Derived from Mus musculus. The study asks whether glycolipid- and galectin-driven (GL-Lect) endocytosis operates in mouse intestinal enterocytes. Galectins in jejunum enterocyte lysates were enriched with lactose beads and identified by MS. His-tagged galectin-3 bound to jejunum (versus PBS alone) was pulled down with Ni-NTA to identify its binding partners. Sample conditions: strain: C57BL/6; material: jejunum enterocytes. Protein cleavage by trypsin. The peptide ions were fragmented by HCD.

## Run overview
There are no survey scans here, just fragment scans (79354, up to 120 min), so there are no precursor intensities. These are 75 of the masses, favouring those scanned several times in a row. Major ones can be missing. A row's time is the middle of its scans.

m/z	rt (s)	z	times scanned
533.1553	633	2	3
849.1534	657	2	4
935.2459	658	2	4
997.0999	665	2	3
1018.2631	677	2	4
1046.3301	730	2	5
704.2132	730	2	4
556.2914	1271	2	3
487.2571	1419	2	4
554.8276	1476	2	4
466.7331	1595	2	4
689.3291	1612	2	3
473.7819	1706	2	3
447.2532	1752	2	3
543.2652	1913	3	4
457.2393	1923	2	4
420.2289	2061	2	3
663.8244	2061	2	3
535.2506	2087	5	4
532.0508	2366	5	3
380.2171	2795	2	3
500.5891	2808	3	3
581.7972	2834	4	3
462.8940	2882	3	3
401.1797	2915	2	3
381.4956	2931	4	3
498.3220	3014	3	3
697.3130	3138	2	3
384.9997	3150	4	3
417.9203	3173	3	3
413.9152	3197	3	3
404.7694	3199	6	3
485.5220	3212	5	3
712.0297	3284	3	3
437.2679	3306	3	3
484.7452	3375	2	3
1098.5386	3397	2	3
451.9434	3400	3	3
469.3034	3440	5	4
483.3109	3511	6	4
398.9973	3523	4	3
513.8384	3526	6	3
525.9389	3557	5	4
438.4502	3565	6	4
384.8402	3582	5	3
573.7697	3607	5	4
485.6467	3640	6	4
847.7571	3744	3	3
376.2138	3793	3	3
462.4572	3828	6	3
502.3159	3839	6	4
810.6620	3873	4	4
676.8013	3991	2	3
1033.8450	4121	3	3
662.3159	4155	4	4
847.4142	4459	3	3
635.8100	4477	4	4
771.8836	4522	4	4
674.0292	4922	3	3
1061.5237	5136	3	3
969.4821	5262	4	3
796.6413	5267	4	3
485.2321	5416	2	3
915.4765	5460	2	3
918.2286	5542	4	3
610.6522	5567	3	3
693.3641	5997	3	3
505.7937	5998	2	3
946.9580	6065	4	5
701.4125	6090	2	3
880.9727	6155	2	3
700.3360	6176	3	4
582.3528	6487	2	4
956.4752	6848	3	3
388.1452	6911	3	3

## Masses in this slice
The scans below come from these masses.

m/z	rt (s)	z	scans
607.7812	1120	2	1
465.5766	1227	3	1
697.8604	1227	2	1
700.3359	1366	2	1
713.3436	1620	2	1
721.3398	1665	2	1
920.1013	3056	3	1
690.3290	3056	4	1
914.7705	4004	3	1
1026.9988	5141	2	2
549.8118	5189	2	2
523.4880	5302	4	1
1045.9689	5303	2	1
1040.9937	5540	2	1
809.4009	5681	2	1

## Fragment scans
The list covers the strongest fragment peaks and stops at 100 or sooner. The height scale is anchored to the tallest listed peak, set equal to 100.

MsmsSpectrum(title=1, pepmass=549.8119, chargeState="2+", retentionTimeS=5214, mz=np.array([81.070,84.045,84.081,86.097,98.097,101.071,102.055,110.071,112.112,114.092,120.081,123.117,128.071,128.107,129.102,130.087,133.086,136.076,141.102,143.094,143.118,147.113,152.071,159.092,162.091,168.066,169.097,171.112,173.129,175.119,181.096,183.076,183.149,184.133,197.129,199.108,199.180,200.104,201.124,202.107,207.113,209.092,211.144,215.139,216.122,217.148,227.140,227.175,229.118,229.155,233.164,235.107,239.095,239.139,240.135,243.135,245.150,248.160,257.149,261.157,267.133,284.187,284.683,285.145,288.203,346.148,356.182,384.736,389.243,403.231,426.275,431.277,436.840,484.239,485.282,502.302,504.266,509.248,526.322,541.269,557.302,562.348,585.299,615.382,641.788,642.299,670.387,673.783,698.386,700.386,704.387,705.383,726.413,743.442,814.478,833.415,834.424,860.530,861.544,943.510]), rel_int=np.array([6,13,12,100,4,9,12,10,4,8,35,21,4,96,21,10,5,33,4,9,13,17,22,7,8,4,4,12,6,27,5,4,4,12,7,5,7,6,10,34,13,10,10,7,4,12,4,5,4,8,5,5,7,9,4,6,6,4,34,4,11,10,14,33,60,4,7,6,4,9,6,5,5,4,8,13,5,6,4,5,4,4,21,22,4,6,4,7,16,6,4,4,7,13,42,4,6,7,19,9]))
Hits:
- (+42.01)-LEAQLVDLR (high, 85%)
- none of these (very low, 15%)
Peak labels: 175.119: y1+ +R; 288.203: y2+ +L; 403.231: y3+ +D; 502.302: y4+ +V; 615.382: y5+ +L; 743.442: y6+ +Q; 814.478: y7+ +A; 285.145: b2+ +(+42.01)-LE; 356.182: b3+ +A; 484.239: b4+ +Q; 726.413: y6-NH3+; 267.133: b2-H2O+; 128.107: a1+; 257.149: a2+; 200.104: int(AQ); 201.124: int(DL-CO); 229.118: int(DL); 84.045: imm E-H2O; 86.097: imm L/I; 101.071: imm Q; 102.055: imm E

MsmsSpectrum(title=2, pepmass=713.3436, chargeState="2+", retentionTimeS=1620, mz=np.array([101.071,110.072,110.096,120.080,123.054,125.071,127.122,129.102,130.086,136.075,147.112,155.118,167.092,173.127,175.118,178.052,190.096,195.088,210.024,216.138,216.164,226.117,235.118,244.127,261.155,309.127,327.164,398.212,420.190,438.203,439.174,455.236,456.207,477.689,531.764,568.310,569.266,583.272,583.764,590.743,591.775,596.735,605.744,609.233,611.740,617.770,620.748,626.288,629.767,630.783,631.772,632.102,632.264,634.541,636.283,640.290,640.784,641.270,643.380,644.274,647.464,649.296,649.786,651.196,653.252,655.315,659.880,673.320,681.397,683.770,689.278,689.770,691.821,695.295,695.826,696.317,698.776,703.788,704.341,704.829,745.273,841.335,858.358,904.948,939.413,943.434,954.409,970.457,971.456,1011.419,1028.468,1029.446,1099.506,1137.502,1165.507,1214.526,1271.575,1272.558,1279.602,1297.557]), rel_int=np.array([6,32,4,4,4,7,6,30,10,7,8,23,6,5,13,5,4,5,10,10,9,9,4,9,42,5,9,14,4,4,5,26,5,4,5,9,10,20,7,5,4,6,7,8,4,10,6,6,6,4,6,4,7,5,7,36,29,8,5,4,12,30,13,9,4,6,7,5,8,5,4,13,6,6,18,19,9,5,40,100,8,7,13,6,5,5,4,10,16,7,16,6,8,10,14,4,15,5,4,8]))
Hits:
- (+26.02)-KGDEC(+57.02)ELLGHNK (high, 90%)
Peak labels: 147.112: y1+ +K; 261.155: y2+ +N; 398.212: y3+ +H; 455.236: y4+ +G; 568.310: y5+ +L; 681.397: y6+ +L; 970.457: y8+ +C(+57.02)E; 1099.506: y9+ +E; 1214.526: y10+ +D; 1271.575: y11+ +G; 636.283: y11++; 155.118: b1+ +(+26.02)-K; 327.164: b3+ +GD; 456.207: b4+ +E; 745.273: b6+ +C(+57.02)E; 858.358: b7+ +L; 971.456: b8+ +L; 1028.468: b9+ +G; 1165.507: b10+ +H; 583.272: b10++; 640.290: b11++ +N; 129.102: y1-H2O+; 130.086: y1-NH3+; 244.127: y2-NH3+; 438.203: b4-H2O+; 439.174: b4-NH3+; 841.335: b7-NH3+; 954.409: b8-NH3+; 631.772: b11-NH3++; 127.122: a1+; 704.341: parent-H2O++; 704.829: parent-NH3++; 167.092: int(GH-CO); 195.088: int(GH); 309.127: int(GHN); 110.072: imm H

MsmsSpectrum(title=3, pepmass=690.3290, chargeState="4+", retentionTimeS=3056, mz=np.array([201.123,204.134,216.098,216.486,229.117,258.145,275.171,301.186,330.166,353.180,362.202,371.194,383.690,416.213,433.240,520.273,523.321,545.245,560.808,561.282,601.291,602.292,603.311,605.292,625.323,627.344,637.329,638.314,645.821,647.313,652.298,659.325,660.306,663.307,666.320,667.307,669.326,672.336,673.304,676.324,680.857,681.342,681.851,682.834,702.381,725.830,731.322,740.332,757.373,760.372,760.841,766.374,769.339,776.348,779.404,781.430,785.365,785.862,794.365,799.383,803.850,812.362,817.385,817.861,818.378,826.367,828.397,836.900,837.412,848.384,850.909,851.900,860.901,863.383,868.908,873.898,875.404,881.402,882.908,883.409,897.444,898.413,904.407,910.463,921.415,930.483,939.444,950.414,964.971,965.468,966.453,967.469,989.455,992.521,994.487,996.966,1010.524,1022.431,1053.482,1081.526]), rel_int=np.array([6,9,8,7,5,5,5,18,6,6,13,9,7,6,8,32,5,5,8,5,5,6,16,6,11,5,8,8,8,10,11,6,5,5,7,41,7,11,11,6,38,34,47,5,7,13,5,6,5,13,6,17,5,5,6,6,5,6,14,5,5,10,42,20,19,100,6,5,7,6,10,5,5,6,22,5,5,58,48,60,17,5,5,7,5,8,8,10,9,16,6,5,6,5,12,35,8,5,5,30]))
Hits:
- ATM(+15.99)TQTEHHHLFSNILDVM(+15.99)SASQK (very high, 99%)
Peak labels: 275.171: y2+ +QK; 362.202: y3+ +S; 433.240: y4+ +A; 520.273: y5+ +S; 667.307: y6+ +M(+15.99); 766.374: y7+ +V; 383.690: y7++; 881.402: y8+ +D; 994.487: y9+ +L; 652.298: b11++; 725.830: b12++ +F; 769.339: b13++ +S; 826.367: b14++ +N; 882.908: b15++ +I; 939.444: b16++ +L; 996.966: b17++ +D; 258.145: y2-NH3+; 416.213: y4-NH3+; 603.311: y6-CH4SO+; 702.381: y7-CH4SO+; 930.483: y9-CH4SO+; 645.821: y12-H2O++; 817.861: b14-NH3++; 873.898: b15-H2O++; 883.409: b15++ isotope

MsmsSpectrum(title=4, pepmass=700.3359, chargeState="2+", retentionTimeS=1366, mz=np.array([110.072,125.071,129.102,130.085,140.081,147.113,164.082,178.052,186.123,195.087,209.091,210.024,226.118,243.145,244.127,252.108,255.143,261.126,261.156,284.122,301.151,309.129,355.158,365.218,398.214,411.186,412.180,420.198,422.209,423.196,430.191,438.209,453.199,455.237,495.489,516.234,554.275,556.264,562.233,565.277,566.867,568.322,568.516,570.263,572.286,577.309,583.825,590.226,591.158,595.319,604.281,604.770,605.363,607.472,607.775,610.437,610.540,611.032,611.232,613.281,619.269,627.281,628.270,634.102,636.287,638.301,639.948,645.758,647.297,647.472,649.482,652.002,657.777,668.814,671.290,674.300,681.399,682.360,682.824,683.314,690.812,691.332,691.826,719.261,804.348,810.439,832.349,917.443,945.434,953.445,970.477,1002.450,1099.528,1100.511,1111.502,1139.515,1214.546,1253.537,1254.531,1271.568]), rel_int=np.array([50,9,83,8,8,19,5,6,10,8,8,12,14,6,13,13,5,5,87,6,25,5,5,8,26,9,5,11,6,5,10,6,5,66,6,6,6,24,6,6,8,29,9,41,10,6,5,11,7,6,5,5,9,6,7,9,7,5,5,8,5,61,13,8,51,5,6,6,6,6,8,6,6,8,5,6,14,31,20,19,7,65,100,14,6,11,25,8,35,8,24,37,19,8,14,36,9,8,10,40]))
Relative to scan 2, the neutral mass is about 26.02 Da lighter. Recurring here: that scan's y4+, y5+, y6+, y8+, y9+, y10+, y11+ and y11++. Moved by the same mass: that scan's b3+ to 301.151, b4+ to 430.191, b6+ to 719.261, b7+ to 832.349, b8+ to 945.434.
Hits:
- KGDEC(+57.02)ELLGHNK (very high, 99%)
Peak labels: 147.113: y1+ +K; 261.156: y2+ +N; 398.214: y3+ +H; 455.237: y4+ +G; 568.322: y5+ +L; 681.399: y6+ +L; 810.439: y7+ +E; 970.477: y8+ +C(+57.02); 1099.528: y9+ +E; 1214.546: y10+ +D; 607.775: y10++; 1271.568: y11+ +G; 636.287: y11++; 186.123: b2+ +KG; 301.151: b3+ +D; 430.191: b4+ +E; 590.226: b5+ +C(+57.02); 719.261: b6+ +E; 832.349: b7+ +L; 945.434: b8+ +L; 1002.450: b9+ +G; 1139.515: b10+ +H; 570.263: b10++; 627.281: b11++ +N; 129.102: y1-H2O+; 130.085: y1-NH3+; 243.145: y2-H2O+; 244.127: y2-NH3+; 438.209: y4-NH3+; 953.445: y8-NH3+; 1254.531: y11-NH3+; 284.122: b3-NH3+; 412.180: b4-H2O+; 917.443: a8+; 691.332: parent-H2O++; 691.826: parent-NH3++; 195.087: int(GH); 252.108: int(HN); 309.129: int(GHN); 110.072: imm H

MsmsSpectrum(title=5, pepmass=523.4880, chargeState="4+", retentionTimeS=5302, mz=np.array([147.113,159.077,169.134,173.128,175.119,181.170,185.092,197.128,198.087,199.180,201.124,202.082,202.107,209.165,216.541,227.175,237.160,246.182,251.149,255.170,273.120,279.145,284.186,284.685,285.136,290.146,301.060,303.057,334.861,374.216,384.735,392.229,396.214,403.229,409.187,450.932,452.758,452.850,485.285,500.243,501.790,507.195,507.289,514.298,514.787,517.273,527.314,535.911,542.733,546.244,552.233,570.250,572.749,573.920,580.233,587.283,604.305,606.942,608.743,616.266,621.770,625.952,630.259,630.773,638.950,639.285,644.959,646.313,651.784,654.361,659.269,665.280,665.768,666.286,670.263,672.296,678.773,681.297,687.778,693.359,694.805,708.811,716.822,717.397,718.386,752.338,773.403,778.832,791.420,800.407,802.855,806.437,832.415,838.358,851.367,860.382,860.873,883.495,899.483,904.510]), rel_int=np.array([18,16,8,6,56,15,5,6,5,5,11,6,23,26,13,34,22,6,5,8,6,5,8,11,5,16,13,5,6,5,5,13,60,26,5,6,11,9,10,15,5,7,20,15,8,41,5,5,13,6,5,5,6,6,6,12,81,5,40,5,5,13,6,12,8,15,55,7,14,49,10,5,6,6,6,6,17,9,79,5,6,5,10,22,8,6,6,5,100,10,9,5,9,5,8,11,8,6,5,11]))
Hits:
- GTGGVDTAATGSVFDISNLDR with a calcium ion in place of two protons (+37.947 Da); the site is not settled (high, 90%)
Peak labels: 175.119: y1+ +R; 290.146: y2+ +D; 403.229: y3+ +L; 517.273: y4+ +N; 604.305: y5+ +S; 717.397: y6+ +I; 630.773: y11++; 681.297: y12++ +T; 716.822: y13++ +A; 752.338: y14++ +A; 802.855: y15++ +T; 860.382: y16++ +D; 159.077: b2+ +GT; 273.120: b4+ +GG; 500.243: y4-NH3+; 587.283: y5-NH3+; 621.770: y11-H2O++; 672.296: y12-H2O++; 851.367: y16-H2O++; 198.087: b3-H2O+; 570.250: b7-H2O+

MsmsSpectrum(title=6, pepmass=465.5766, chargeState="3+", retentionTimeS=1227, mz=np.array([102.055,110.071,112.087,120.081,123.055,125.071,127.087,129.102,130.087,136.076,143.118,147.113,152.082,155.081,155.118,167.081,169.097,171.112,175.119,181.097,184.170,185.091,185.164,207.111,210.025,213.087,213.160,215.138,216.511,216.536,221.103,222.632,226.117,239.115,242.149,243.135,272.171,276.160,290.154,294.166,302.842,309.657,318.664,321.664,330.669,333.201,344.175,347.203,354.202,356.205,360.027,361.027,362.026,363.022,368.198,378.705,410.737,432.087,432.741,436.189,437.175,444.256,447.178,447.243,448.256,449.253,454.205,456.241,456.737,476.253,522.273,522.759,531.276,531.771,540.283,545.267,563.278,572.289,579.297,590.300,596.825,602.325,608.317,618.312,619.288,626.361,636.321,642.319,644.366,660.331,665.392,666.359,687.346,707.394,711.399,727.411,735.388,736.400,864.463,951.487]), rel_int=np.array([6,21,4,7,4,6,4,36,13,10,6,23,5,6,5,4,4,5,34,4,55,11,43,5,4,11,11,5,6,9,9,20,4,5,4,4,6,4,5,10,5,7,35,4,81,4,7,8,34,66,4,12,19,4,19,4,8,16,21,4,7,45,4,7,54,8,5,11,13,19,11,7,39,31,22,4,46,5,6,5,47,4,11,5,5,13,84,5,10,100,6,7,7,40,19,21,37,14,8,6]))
Hits:
- HRPSTGVPDSSVR (very high, 99%)
Peak labels: 175.119: y1+ +R; 448.256: y4+ +SSV; 563.278: y5+ +D; 660.331: y6+ +P; 330.669: y6++; 294.166: b2+ +HR; 579.297: b5+ +PST; 290.154: b5++; 636.321: b6+ +G; 318.664: b6++; 735.388: b7+ +V; 368.198: b7++; 545.267: y5-H2O+; 642.319: y6-H2O+; 321.664: y6-H2O++; 276.160: b2-H2O+; 618.312: b6-H2O+; 619.288: b6-NH3+; 309.657: b6-H2O++; 707.394: a7+; 110.071: imm H; 112.087: imm R-NH3

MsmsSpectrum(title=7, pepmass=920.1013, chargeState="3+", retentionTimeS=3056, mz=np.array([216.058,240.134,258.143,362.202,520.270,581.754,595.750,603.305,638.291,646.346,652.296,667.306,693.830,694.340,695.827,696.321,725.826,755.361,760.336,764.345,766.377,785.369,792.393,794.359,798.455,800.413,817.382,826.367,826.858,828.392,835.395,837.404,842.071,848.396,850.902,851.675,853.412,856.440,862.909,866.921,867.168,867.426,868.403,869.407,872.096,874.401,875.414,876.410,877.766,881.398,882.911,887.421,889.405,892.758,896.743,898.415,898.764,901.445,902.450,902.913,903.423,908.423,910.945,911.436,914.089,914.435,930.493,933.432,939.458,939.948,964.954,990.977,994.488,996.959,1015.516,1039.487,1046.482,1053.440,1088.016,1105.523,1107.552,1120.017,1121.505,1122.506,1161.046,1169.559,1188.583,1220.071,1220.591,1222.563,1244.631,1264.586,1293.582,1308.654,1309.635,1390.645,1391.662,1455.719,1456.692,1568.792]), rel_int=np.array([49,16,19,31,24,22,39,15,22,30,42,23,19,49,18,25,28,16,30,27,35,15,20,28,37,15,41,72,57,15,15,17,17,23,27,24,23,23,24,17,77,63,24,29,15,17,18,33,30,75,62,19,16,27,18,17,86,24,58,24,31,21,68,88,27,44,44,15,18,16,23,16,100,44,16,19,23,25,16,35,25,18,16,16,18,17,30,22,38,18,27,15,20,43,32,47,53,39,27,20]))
Same neutral mass as scan 3, at another charge and at about the same time. Recurring here: that scan's b16++, b17++, y3+, y5+, y6+, y7+, y8+ and y9+.
Hits:
- ATM(+15.99)TQTEHHHLFSNILDVM(+15.99)SASQK (very high, 99%)
Peak labels: 362.202: y3+ +SQK; 520.270: y5+ +SA; 667.306: y6+ +M(+15.99); 766.377: y7+ +V; 881.398: y8+ +D; 994.488: y9+ +L; 1107.552: y10+ +I; 1308.654: y12+ +SN; 1455.719: y13+ +F; 1568.792: y14+ +L; 1105.523: y19++; 1169.559: y20++ +Q; 1220.071: y21++ +T; 1293.582: y22++ +M(+15.99); 1053.440: b9+; 595.750: b10++ +H; 652.296: b11++ +L; 725.826: b12++ +F; 826.367: b14++ +SN; 882.911: b15++ +I; 939.458: b16++ +L; 996.959: b17++ +D; 1046.482: b18++ +V; 1120.017: b19++ +M(+15.99); 258.143: y2-NH3+; 603.305: y6-CH4SO+; 1161.046: y20-NH3++; 760.336: b13-H2O++; 874.401: b15-NH3++; 898.764: parent-CH4SO+++; 914.089: parent-H2O+++; 914.435: parent-NH3+++

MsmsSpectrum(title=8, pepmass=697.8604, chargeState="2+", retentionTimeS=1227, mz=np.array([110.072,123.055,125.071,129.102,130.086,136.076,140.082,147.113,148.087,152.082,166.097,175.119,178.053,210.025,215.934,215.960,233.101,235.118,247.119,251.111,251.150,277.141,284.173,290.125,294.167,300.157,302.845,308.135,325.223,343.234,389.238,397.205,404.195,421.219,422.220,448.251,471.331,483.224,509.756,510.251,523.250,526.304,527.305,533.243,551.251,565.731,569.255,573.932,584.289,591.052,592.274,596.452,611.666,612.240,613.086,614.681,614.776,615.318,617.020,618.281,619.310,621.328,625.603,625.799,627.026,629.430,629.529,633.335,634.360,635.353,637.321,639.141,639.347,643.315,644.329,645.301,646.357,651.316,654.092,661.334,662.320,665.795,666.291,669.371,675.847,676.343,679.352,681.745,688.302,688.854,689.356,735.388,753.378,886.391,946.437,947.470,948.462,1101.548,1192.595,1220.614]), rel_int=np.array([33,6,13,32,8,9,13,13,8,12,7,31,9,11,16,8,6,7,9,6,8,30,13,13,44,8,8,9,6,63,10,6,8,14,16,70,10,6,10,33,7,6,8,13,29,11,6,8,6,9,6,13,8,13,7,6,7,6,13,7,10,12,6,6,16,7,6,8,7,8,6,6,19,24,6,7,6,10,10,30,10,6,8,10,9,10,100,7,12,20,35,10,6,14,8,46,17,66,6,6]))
The same neutral mass as scan 6, at another charge and at about the same time. The peaks in common include scan 6's b2+, b7+, y1+ and y4+.
Hits:
- HRPSTGVPDSSVR (high, 90%)
Peak labels: 175.119: y1+ +R; 448.251: y4+ +SSV; 1101.548: y11+; 294.167: b2+ +HR; 735.388: b7+; 947.470: b9+ +PD; 1220.614: b12+ +SSV; 277.141: b2-NH3+; 688.854: parent-H2O++; 110.072: imm H

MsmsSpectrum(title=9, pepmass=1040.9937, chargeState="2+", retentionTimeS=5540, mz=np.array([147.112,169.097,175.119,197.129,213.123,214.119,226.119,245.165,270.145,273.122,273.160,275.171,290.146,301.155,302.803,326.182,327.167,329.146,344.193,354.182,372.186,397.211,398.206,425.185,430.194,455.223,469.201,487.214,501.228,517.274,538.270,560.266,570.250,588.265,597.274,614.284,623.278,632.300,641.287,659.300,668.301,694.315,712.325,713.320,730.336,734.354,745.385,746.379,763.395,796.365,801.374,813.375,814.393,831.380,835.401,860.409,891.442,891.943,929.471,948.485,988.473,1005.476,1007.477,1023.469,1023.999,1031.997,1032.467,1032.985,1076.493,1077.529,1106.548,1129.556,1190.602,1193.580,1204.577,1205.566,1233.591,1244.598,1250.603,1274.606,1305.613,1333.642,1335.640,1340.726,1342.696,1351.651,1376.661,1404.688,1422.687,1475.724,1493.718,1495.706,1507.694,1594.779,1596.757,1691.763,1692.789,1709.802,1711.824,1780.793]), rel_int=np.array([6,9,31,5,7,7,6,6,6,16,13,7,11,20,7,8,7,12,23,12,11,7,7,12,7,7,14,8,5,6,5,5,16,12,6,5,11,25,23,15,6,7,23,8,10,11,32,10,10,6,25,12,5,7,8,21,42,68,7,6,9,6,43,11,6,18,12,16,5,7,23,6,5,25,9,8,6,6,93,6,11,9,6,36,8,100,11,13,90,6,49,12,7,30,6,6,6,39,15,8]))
Relative to scan 5, the neutral mass is about 9.95 Da lighter. Recurring here: scan 5's b4+, y1+, y2+ and y4+.
Hits:
- GTGGVDTAATGSVFDIS(+27.99)NLDR (high, 90%)
Peak labels: 175.119: y1+ +R; 290.146: y2+ +D; 517.274: y4+ +NL; 632.300: y5+ +S(+27.99); 745.385: y6+ +I; 860.409: y7+ +D; 1007.477: y8+ +F; 1106.548: y9+ +V; 1193.580: y10+ +S; 1250.603: y11+ +G; 1351.651: y12+ +T; 1422.687: y13+ +A; 1493.718: y14+ +A; 1594.779: y15+ +T; 1709.802: y16+ +D; 273.122: b4+; 372.186: b5+ +V; 487.214: b6+ +D; 588.265: b7+ +T; 659.300: b8+ +A; 730.336: b9+ +A; 831.380: b10+ +T; 614.284: y5-H2O+; 1333.642: y12-H2O+; 1404.688: y13-H2O+; 1475.724: y14-H2O+; 1692.789: y16-NH3+; 469.201: b6-H2O+; 570.250: b7-H2O+; 641.287: b8-H2O+; 712.325: b9-H2O+; 813.375: b10-H2O+; 344.193: a5+; 560.266: a7+; 1031.997: parent-H2O++; 214.119: int(GGV); 329.146: int(GGVD)

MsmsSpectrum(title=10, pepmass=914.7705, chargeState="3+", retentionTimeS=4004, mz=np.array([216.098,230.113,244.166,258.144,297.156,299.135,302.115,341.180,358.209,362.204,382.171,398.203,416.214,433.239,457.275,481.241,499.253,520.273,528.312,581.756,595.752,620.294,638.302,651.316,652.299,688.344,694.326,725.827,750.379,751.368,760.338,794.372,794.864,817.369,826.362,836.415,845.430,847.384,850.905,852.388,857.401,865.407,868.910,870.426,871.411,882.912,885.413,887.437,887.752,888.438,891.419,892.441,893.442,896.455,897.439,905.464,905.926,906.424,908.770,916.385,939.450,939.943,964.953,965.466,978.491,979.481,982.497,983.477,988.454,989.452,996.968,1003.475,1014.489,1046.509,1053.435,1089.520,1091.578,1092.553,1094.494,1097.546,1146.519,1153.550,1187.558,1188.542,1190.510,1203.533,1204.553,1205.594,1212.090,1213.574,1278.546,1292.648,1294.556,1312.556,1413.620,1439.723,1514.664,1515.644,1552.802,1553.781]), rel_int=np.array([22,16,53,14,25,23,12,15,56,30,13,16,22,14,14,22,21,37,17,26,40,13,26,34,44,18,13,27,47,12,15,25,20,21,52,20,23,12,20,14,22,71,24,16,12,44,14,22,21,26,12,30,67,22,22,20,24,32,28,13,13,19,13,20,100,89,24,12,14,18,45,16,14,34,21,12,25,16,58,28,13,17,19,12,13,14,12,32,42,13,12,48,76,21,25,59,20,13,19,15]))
Against scan 7, the neutral mass is about 15.99 Da lighter. Shared peaks include scan 7's b11++, b12++, b14++, b15++, b16++, b17++, y3+ and y5+. Shifted by that mass: scan 7's y6+ to 651.316, y7+ to 750.379, y8+ to 865.407, y9+ to 978.491, y10+ to 1091.578.
Hits:
- ATM(+15.99)TQTEHHHLFSNILDVMSASQK (very high, 99%)
Peak labels: 362.204: y3+ +SQK; 433.239: y4+ +A; 520.273: y5+ +S; 651.316: y6+ +M; 750.379: y7+ +V; 865.407: y8+ +D; 978.491: y9+ +L; 1091.578: y10+ +I; 1292.648: y12+ +SN; 1439.723: y13+ +F; 1552.802: y14+ +L; 845.430: y15++ +H; 982.497: y17++ +HH; 1097.546: y19++ +TE; 1212.090: y21++ +TQ; 916.385: b8+; 1053.435: b9+ +H; 1190.510: b10+ +H; 595.752: b10++; 652.299: b11++ +L; 725.827: b12++ +F; 826.362: b14++ +SN; 882.912: b15++ +I; 939.450: b16++ +L; 996.968: b17++ +D; 1046.509: b18++ +V; 258.144: y2-NH3+; 416.214: y4-NH3+; 847.384: y8-H2O+; 481.241: y9-NH3++; 836.415: y15-H2O++; 905.464: y16-NH3++; 302.115: b3-H2O+; 852.388: b8-CH4SO+; 760.338: b13-H2O++; 817.369: b14-H2O++; 988.454: b17-NH3++; 1146.519: b20-H2O++; 893.442: parent-CH4SO+++; 908.770: parent-H2O+++; 216.098: int(SQ); 230.113: int(TQ); 939.943: b16++ isotope

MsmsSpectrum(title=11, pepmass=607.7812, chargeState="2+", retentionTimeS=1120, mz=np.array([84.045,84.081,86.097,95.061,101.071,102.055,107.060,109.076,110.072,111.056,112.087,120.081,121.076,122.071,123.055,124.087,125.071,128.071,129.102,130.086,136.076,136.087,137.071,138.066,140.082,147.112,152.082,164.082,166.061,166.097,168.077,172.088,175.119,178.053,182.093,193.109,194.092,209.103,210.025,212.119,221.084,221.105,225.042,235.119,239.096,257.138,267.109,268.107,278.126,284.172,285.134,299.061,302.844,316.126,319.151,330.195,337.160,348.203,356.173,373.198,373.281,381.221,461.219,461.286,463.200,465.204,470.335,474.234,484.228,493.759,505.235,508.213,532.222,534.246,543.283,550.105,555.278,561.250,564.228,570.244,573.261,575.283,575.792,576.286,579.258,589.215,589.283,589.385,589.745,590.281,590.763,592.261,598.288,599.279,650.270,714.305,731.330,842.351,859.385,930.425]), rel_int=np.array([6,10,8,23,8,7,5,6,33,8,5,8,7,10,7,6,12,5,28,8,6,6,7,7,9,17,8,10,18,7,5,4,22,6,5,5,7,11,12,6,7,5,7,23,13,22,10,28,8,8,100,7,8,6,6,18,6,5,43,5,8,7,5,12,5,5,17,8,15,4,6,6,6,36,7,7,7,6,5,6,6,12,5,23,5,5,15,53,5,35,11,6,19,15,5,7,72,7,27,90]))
Hits:
- FHAQPENSER (very high, 99%)
Peak labels: 175.119: y1+ +R; 505.235: y4+ +NSE; 731.330: y6+ +PE; 859.385: y7+ +Q; 930.425: y8+ +A; 534.246: y9++ +H; 285.134: b2+ +FH; 356.173: b3+ +A; 484.228: b4+ +Q; 714.305: y6-NH3+; 842.351: y7-NH3+; 257.138: a2+; 337.160: int(HAQ); 84.045: imm E-H2O; 101.071: imm Q; 102.055: imm E; 110.072: imm H; 112.087: imm R-NH3; 120.081: imm F

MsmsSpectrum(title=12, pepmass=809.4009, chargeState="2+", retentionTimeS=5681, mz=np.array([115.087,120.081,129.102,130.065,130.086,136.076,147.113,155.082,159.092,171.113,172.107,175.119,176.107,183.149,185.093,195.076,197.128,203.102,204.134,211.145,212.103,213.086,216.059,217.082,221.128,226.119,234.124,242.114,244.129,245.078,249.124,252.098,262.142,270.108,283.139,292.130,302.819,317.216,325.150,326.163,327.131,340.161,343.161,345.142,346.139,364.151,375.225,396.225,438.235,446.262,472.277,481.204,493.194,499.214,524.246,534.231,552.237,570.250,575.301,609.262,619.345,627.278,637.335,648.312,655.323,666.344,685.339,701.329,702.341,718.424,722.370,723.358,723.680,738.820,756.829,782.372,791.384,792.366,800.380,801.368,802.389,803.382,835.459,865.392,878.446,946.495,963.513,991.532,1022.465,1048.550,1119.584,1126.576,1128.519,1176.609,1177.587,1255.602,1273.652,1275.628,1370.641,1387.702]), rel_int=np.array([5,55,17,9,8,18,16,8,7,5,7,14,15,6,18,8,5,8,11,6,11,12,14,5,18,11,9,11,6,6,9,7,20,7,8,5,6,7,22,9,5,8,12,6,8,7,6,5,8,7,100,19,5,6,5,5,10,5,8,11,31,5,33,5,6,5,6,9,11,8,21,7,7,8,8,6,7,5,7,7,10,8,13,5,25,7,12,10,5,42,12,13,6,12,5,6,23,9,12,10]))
Hits:
- (+42.01)-STGGPGAGLC(+57.02)VFPLDK (moderate, 80%)
- none of these (very low, 20%)
Peak labels: 147.113: y1+ +K; 262.142: y2+ +D; 375.225: y3+ +L; 472.277: y4+ +P; 619.345: y5+ +F; 718.424: y6+ +V; 878.446: y7+ +C(+57.02); 991.532: y8+ +L; 1048.550: y9+ +G; 1119.584: y10+ +A; 1176.609: y11+ +G; 1273.652: y12+ +P; 637.335: y12++; 1387.702: y14+ +GG; 345.142: b4+; 499.214: b6+ +PG; 570.250: b7+ +A; 627.278: b8+ +G; 129.102: y1-H2O+; 130.086: y1-NH3+; 244.129: y2-H2O+; 213.086: b2-H2O+; 270.108: b3-H2O+; 327.131: b4-H2O+; 481.204: b6-H2O+; 552.237: b7-H2O+; 609.262: b8-H2O+; 1128.519: b12-H2O+; 203.102: a2+; 155.082: int(GP); 171.113: int(GL); 183.149: int(PL-CO); 211.145: int(PL); 212.103: int(GGP); 226.119: int(PGA); 283.139: int(GPGA); 396.225: int(PGAGL); 120.081: imm F

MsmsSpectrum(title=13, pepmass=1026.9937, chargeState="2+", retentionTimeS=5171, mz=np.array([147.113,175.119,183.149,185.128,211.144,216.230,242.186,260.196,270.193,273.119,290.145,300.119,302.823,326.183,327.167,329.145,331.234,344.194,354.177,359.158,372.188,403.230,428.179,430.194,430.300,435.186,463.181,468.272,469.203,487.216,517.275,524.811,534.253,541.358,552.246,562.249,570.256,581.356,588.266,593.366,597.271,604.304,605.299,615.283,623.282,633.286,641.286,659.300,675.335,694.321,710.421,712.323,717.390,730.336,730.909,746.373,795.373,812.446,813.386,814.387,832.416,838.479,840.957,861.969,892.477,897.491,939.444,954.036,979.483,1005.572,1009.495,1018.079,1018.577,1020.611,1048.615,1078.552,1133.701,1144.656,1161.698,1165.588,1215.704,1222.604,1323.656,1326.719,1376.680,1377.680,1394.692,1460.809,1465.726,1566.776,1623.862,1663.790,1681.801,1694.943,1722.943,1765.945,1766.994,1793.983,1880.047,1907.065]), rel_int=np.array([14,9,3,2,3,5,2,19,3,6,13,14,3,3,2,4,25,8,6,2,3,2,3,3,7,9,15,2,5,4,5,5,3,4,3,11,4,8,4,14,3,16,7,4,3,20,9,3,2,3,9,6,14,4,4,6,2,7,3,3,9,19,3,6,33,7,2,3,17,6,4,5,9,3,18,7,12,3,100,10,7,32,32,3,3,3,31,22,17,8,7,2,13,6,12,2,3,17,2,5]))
Relative to scan 9, this peptide measures about 28.00 Da lighter. Recurring here: that scan's b5+, b6+, b7+, b8+, b9+, y1+, y2+ and y4+. Moved by the same mass: that scan's y5+ to 604.304, y6+ to 717.390, y7+ to 832.416, y8+ to 979.483, y9+ to 1078.552.
Hits:
- GTGGVDTAATGSVFDISNLDR (very high, 99%)
Peak labels: 175.119: y1+ +R; 290.145: y2+ +D; 403.230: y3+ +L; 517.275: y4+ +N; 604.304: y5+ +S; 717.390: y6+ +I; 832.416: y7+ +D; 979.483: y8+ +F; 1078.552: y9+ +V; 1165.588: y10+ +S; 1222.604: y11+ +G; 1323.656: y12+ +T; 1394.692: y13+ +A; 1465.726: y14+ +A; 1566.776: y15+ +T; 1681.801: y16+ +D; 273.119: b4+; 372.188: b5+ +V; 487.216: b6+ +D; 588.266: b7+ +T; 659.300: b8+ +A; 730.336: b9+ +A; 1376.680: y13-H2O+; 1663.790: y16-H2O+; 939.444: y19-NH3++; 354.177: b5-H2O+; 469.203: b6-H2O+; 570.256: b7-H2O+; 641.286: b8-H2O+; 712.323: b9-H2O+; 344.194: a5+; 329.145: int(GGVD); 359.158: int(DTAA); 430.194: int(DISN); 1377.680: y13-H2O+ isotope

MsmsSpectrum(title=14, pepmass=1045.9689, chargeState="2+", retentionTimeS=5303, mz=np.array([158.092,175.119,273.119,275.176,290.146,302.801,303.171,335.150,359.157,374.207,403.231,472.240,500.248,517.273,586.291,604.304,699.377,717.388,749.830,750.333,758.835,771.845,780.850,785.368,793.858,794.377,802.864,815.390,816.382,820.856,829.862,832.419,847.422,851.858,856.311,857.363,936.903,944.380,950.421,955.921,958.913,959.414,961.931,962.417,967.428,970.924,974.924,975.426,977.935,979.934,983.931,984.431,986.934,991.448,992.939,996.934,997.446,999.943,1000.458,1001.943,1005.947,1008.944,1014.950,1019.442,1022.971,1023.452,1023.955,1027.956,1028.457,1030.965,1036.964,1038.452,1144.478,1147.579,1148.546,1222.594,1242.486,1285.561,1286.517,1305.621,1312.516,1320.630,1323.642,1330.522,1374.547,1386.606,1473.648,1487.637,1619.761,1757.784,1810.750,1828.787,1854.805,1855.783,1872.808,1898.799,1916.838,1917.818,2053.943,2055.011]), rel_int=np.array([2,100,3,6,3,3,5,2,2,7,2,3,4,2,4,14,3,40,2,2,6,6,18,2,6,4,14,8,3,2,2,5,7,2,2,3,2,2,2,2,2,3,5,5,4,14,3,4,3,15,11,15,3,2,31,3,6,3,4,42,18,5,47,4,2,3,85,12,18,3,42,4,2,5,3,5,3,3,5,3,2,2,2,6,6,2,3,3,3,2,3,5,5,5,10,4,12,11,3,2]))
The same neutral mass as scan 5, in a different charge state and at about the same time. A modification may sit on another residue here, which would move the fragments between the two sites. Shared peaks include scan 5's b4+, y1+, y2+, y3+, y4+, y5+ and y6+.
Hits:
- GTGGVDTAATGSVFDISNLDR plus a calcium ion in place of two protons (+37.947 Da), site not determined (high, 90%)
Peak labels: 175.119: y1+ +R; 290.146: y2+ +D; 403.231: y3+ +L; 517.273: y4+ +N; 604.304: y5+ +S; 717.388: y6+ +I; 832.419: y7+ +D; 1323.642: y12+; 273.119: b4+; 1374.547: b15+; 1487.637: b16+ +I; 158.092: y1-NH3+; 500.248: y4-NH3+; 586.291: y5-H2O+; 699.377: y6-H2O+; 815.390: y7-NH3+; 1147.579: y10-H2O+; 851.858: y16-NH3++; 1008.944: y20-NH3++; 1898.799: b20-H2O+; 1036.964: parent-H2O++

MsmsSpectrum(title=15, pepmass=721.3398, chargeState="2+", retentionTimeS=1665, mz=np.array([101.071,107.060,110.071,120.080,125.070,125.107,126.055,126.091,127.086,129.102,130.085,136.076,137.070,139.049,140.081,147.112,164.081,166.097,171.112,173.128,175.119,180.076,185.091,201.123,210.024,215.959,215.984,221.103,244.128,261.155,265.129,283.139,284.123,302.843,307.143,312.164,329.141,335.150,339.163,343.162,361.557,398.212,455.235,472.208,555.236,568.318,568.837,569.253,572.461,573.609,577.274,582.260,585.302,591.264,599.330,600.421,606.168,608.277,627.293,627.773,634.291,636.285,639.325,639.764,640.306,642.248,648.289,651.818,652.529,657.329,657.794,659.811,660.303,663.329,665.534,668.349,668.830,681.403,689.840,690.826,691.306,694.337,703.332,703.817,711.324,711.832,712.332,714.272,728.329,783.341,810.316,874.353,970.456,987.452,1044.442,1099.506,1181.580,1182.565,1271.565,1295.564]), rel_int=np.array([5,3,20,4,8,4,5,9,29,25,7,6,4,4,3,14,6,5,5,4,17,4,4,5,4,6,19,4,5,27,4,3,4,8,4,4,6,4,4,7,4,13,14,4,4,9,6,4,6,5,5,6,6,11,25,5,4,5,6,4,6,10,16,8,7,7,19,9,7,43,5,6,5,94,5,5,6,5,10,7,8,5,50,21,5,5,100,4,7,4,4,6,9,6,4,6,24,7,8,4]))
Relative to scan 4, this peptide measures about 42.01 Da heavier. Recurring here: scan 4's y2+, y3+, y4+, y5+, y6+, y9+, y11+ and y11++. Moved by the same mass, divided by the ion's charge: scan 4's b3+ to 343.162, b7+ to 874.353, b10++ to 591.264, b11++ to 648.289.
Hits:
- (+42.01)-KGDEC(+57.02)ELLGHNK (high, 90%)
Peak labels: 147.112: y1+ +K; 261.155: y2+ +N; 398.212: y3+ +H; 455.235: y4+ +G; 568.318: y5+ +L; 681.403: y6+ +L; 1099.506: y9+ +EC(+57.02)E; 1271.565: y11+ +GD; 636.285: y11++; 171.112: b1+ +(+42.01)-K; 343.162: b3+ +GD; 874.353: b7+; 591.264: b10++ +LGH; 1295.564: b11+ +N; 648.289: b11++; 129.102: y1-H2O+; 130.085: y1-NH3+; 244.128: y2-NH3+; 627.773: y11-NH3++; 582.260: b10-H2O++; 712.332: parent-H2O++; 110.071: imm H

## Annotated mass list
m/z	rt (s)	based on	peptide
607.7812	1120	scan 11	FHAQPENSER
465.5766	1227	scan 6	HRPSTGVPDSSVR
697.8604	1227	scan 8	HRPSTGVPDSSVR
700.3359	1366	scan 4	KGDEC(+57.02)ELLGHNK
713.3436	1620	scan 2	(+26.02)-KGDEC(+57.02)ELLGHNK
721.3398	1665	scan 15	(+42.01)-KGDEC(+57.02)ELLGHNK
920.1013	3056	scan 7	ATM(+15.99)TQTEHHHLFSNILDVM(+15.99)SASQK
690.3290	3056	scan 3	ATM(+15.99)TQTEHHHLFSNILDVM(+15.99)SASQK
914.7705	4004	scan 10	ATM(+15.99)TQTEHHHLFSNILDVMSASQK
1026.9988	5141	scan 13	GTGGVDTAATGSVFDISNLDR
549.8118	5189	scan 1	(+42.01)-LEAQLVDLR
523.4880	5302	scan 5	GTGGVDTAATGSVFDISNLDR plus a calcium ion in place of two protons (+37.947 Da), site not determined
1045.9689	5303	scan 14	GTGGVDTAATGSVFDISNLDR, carrying a calcium ion in place of two protons (+37.947 Da) at an undetermined site
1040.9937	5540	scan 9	GTGGVDTAATGSVFDIS(+27.99)NLDR
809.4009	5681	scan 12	(+42.01)-STGGPGAGLC(+57.02)VFPLDK (uncertain)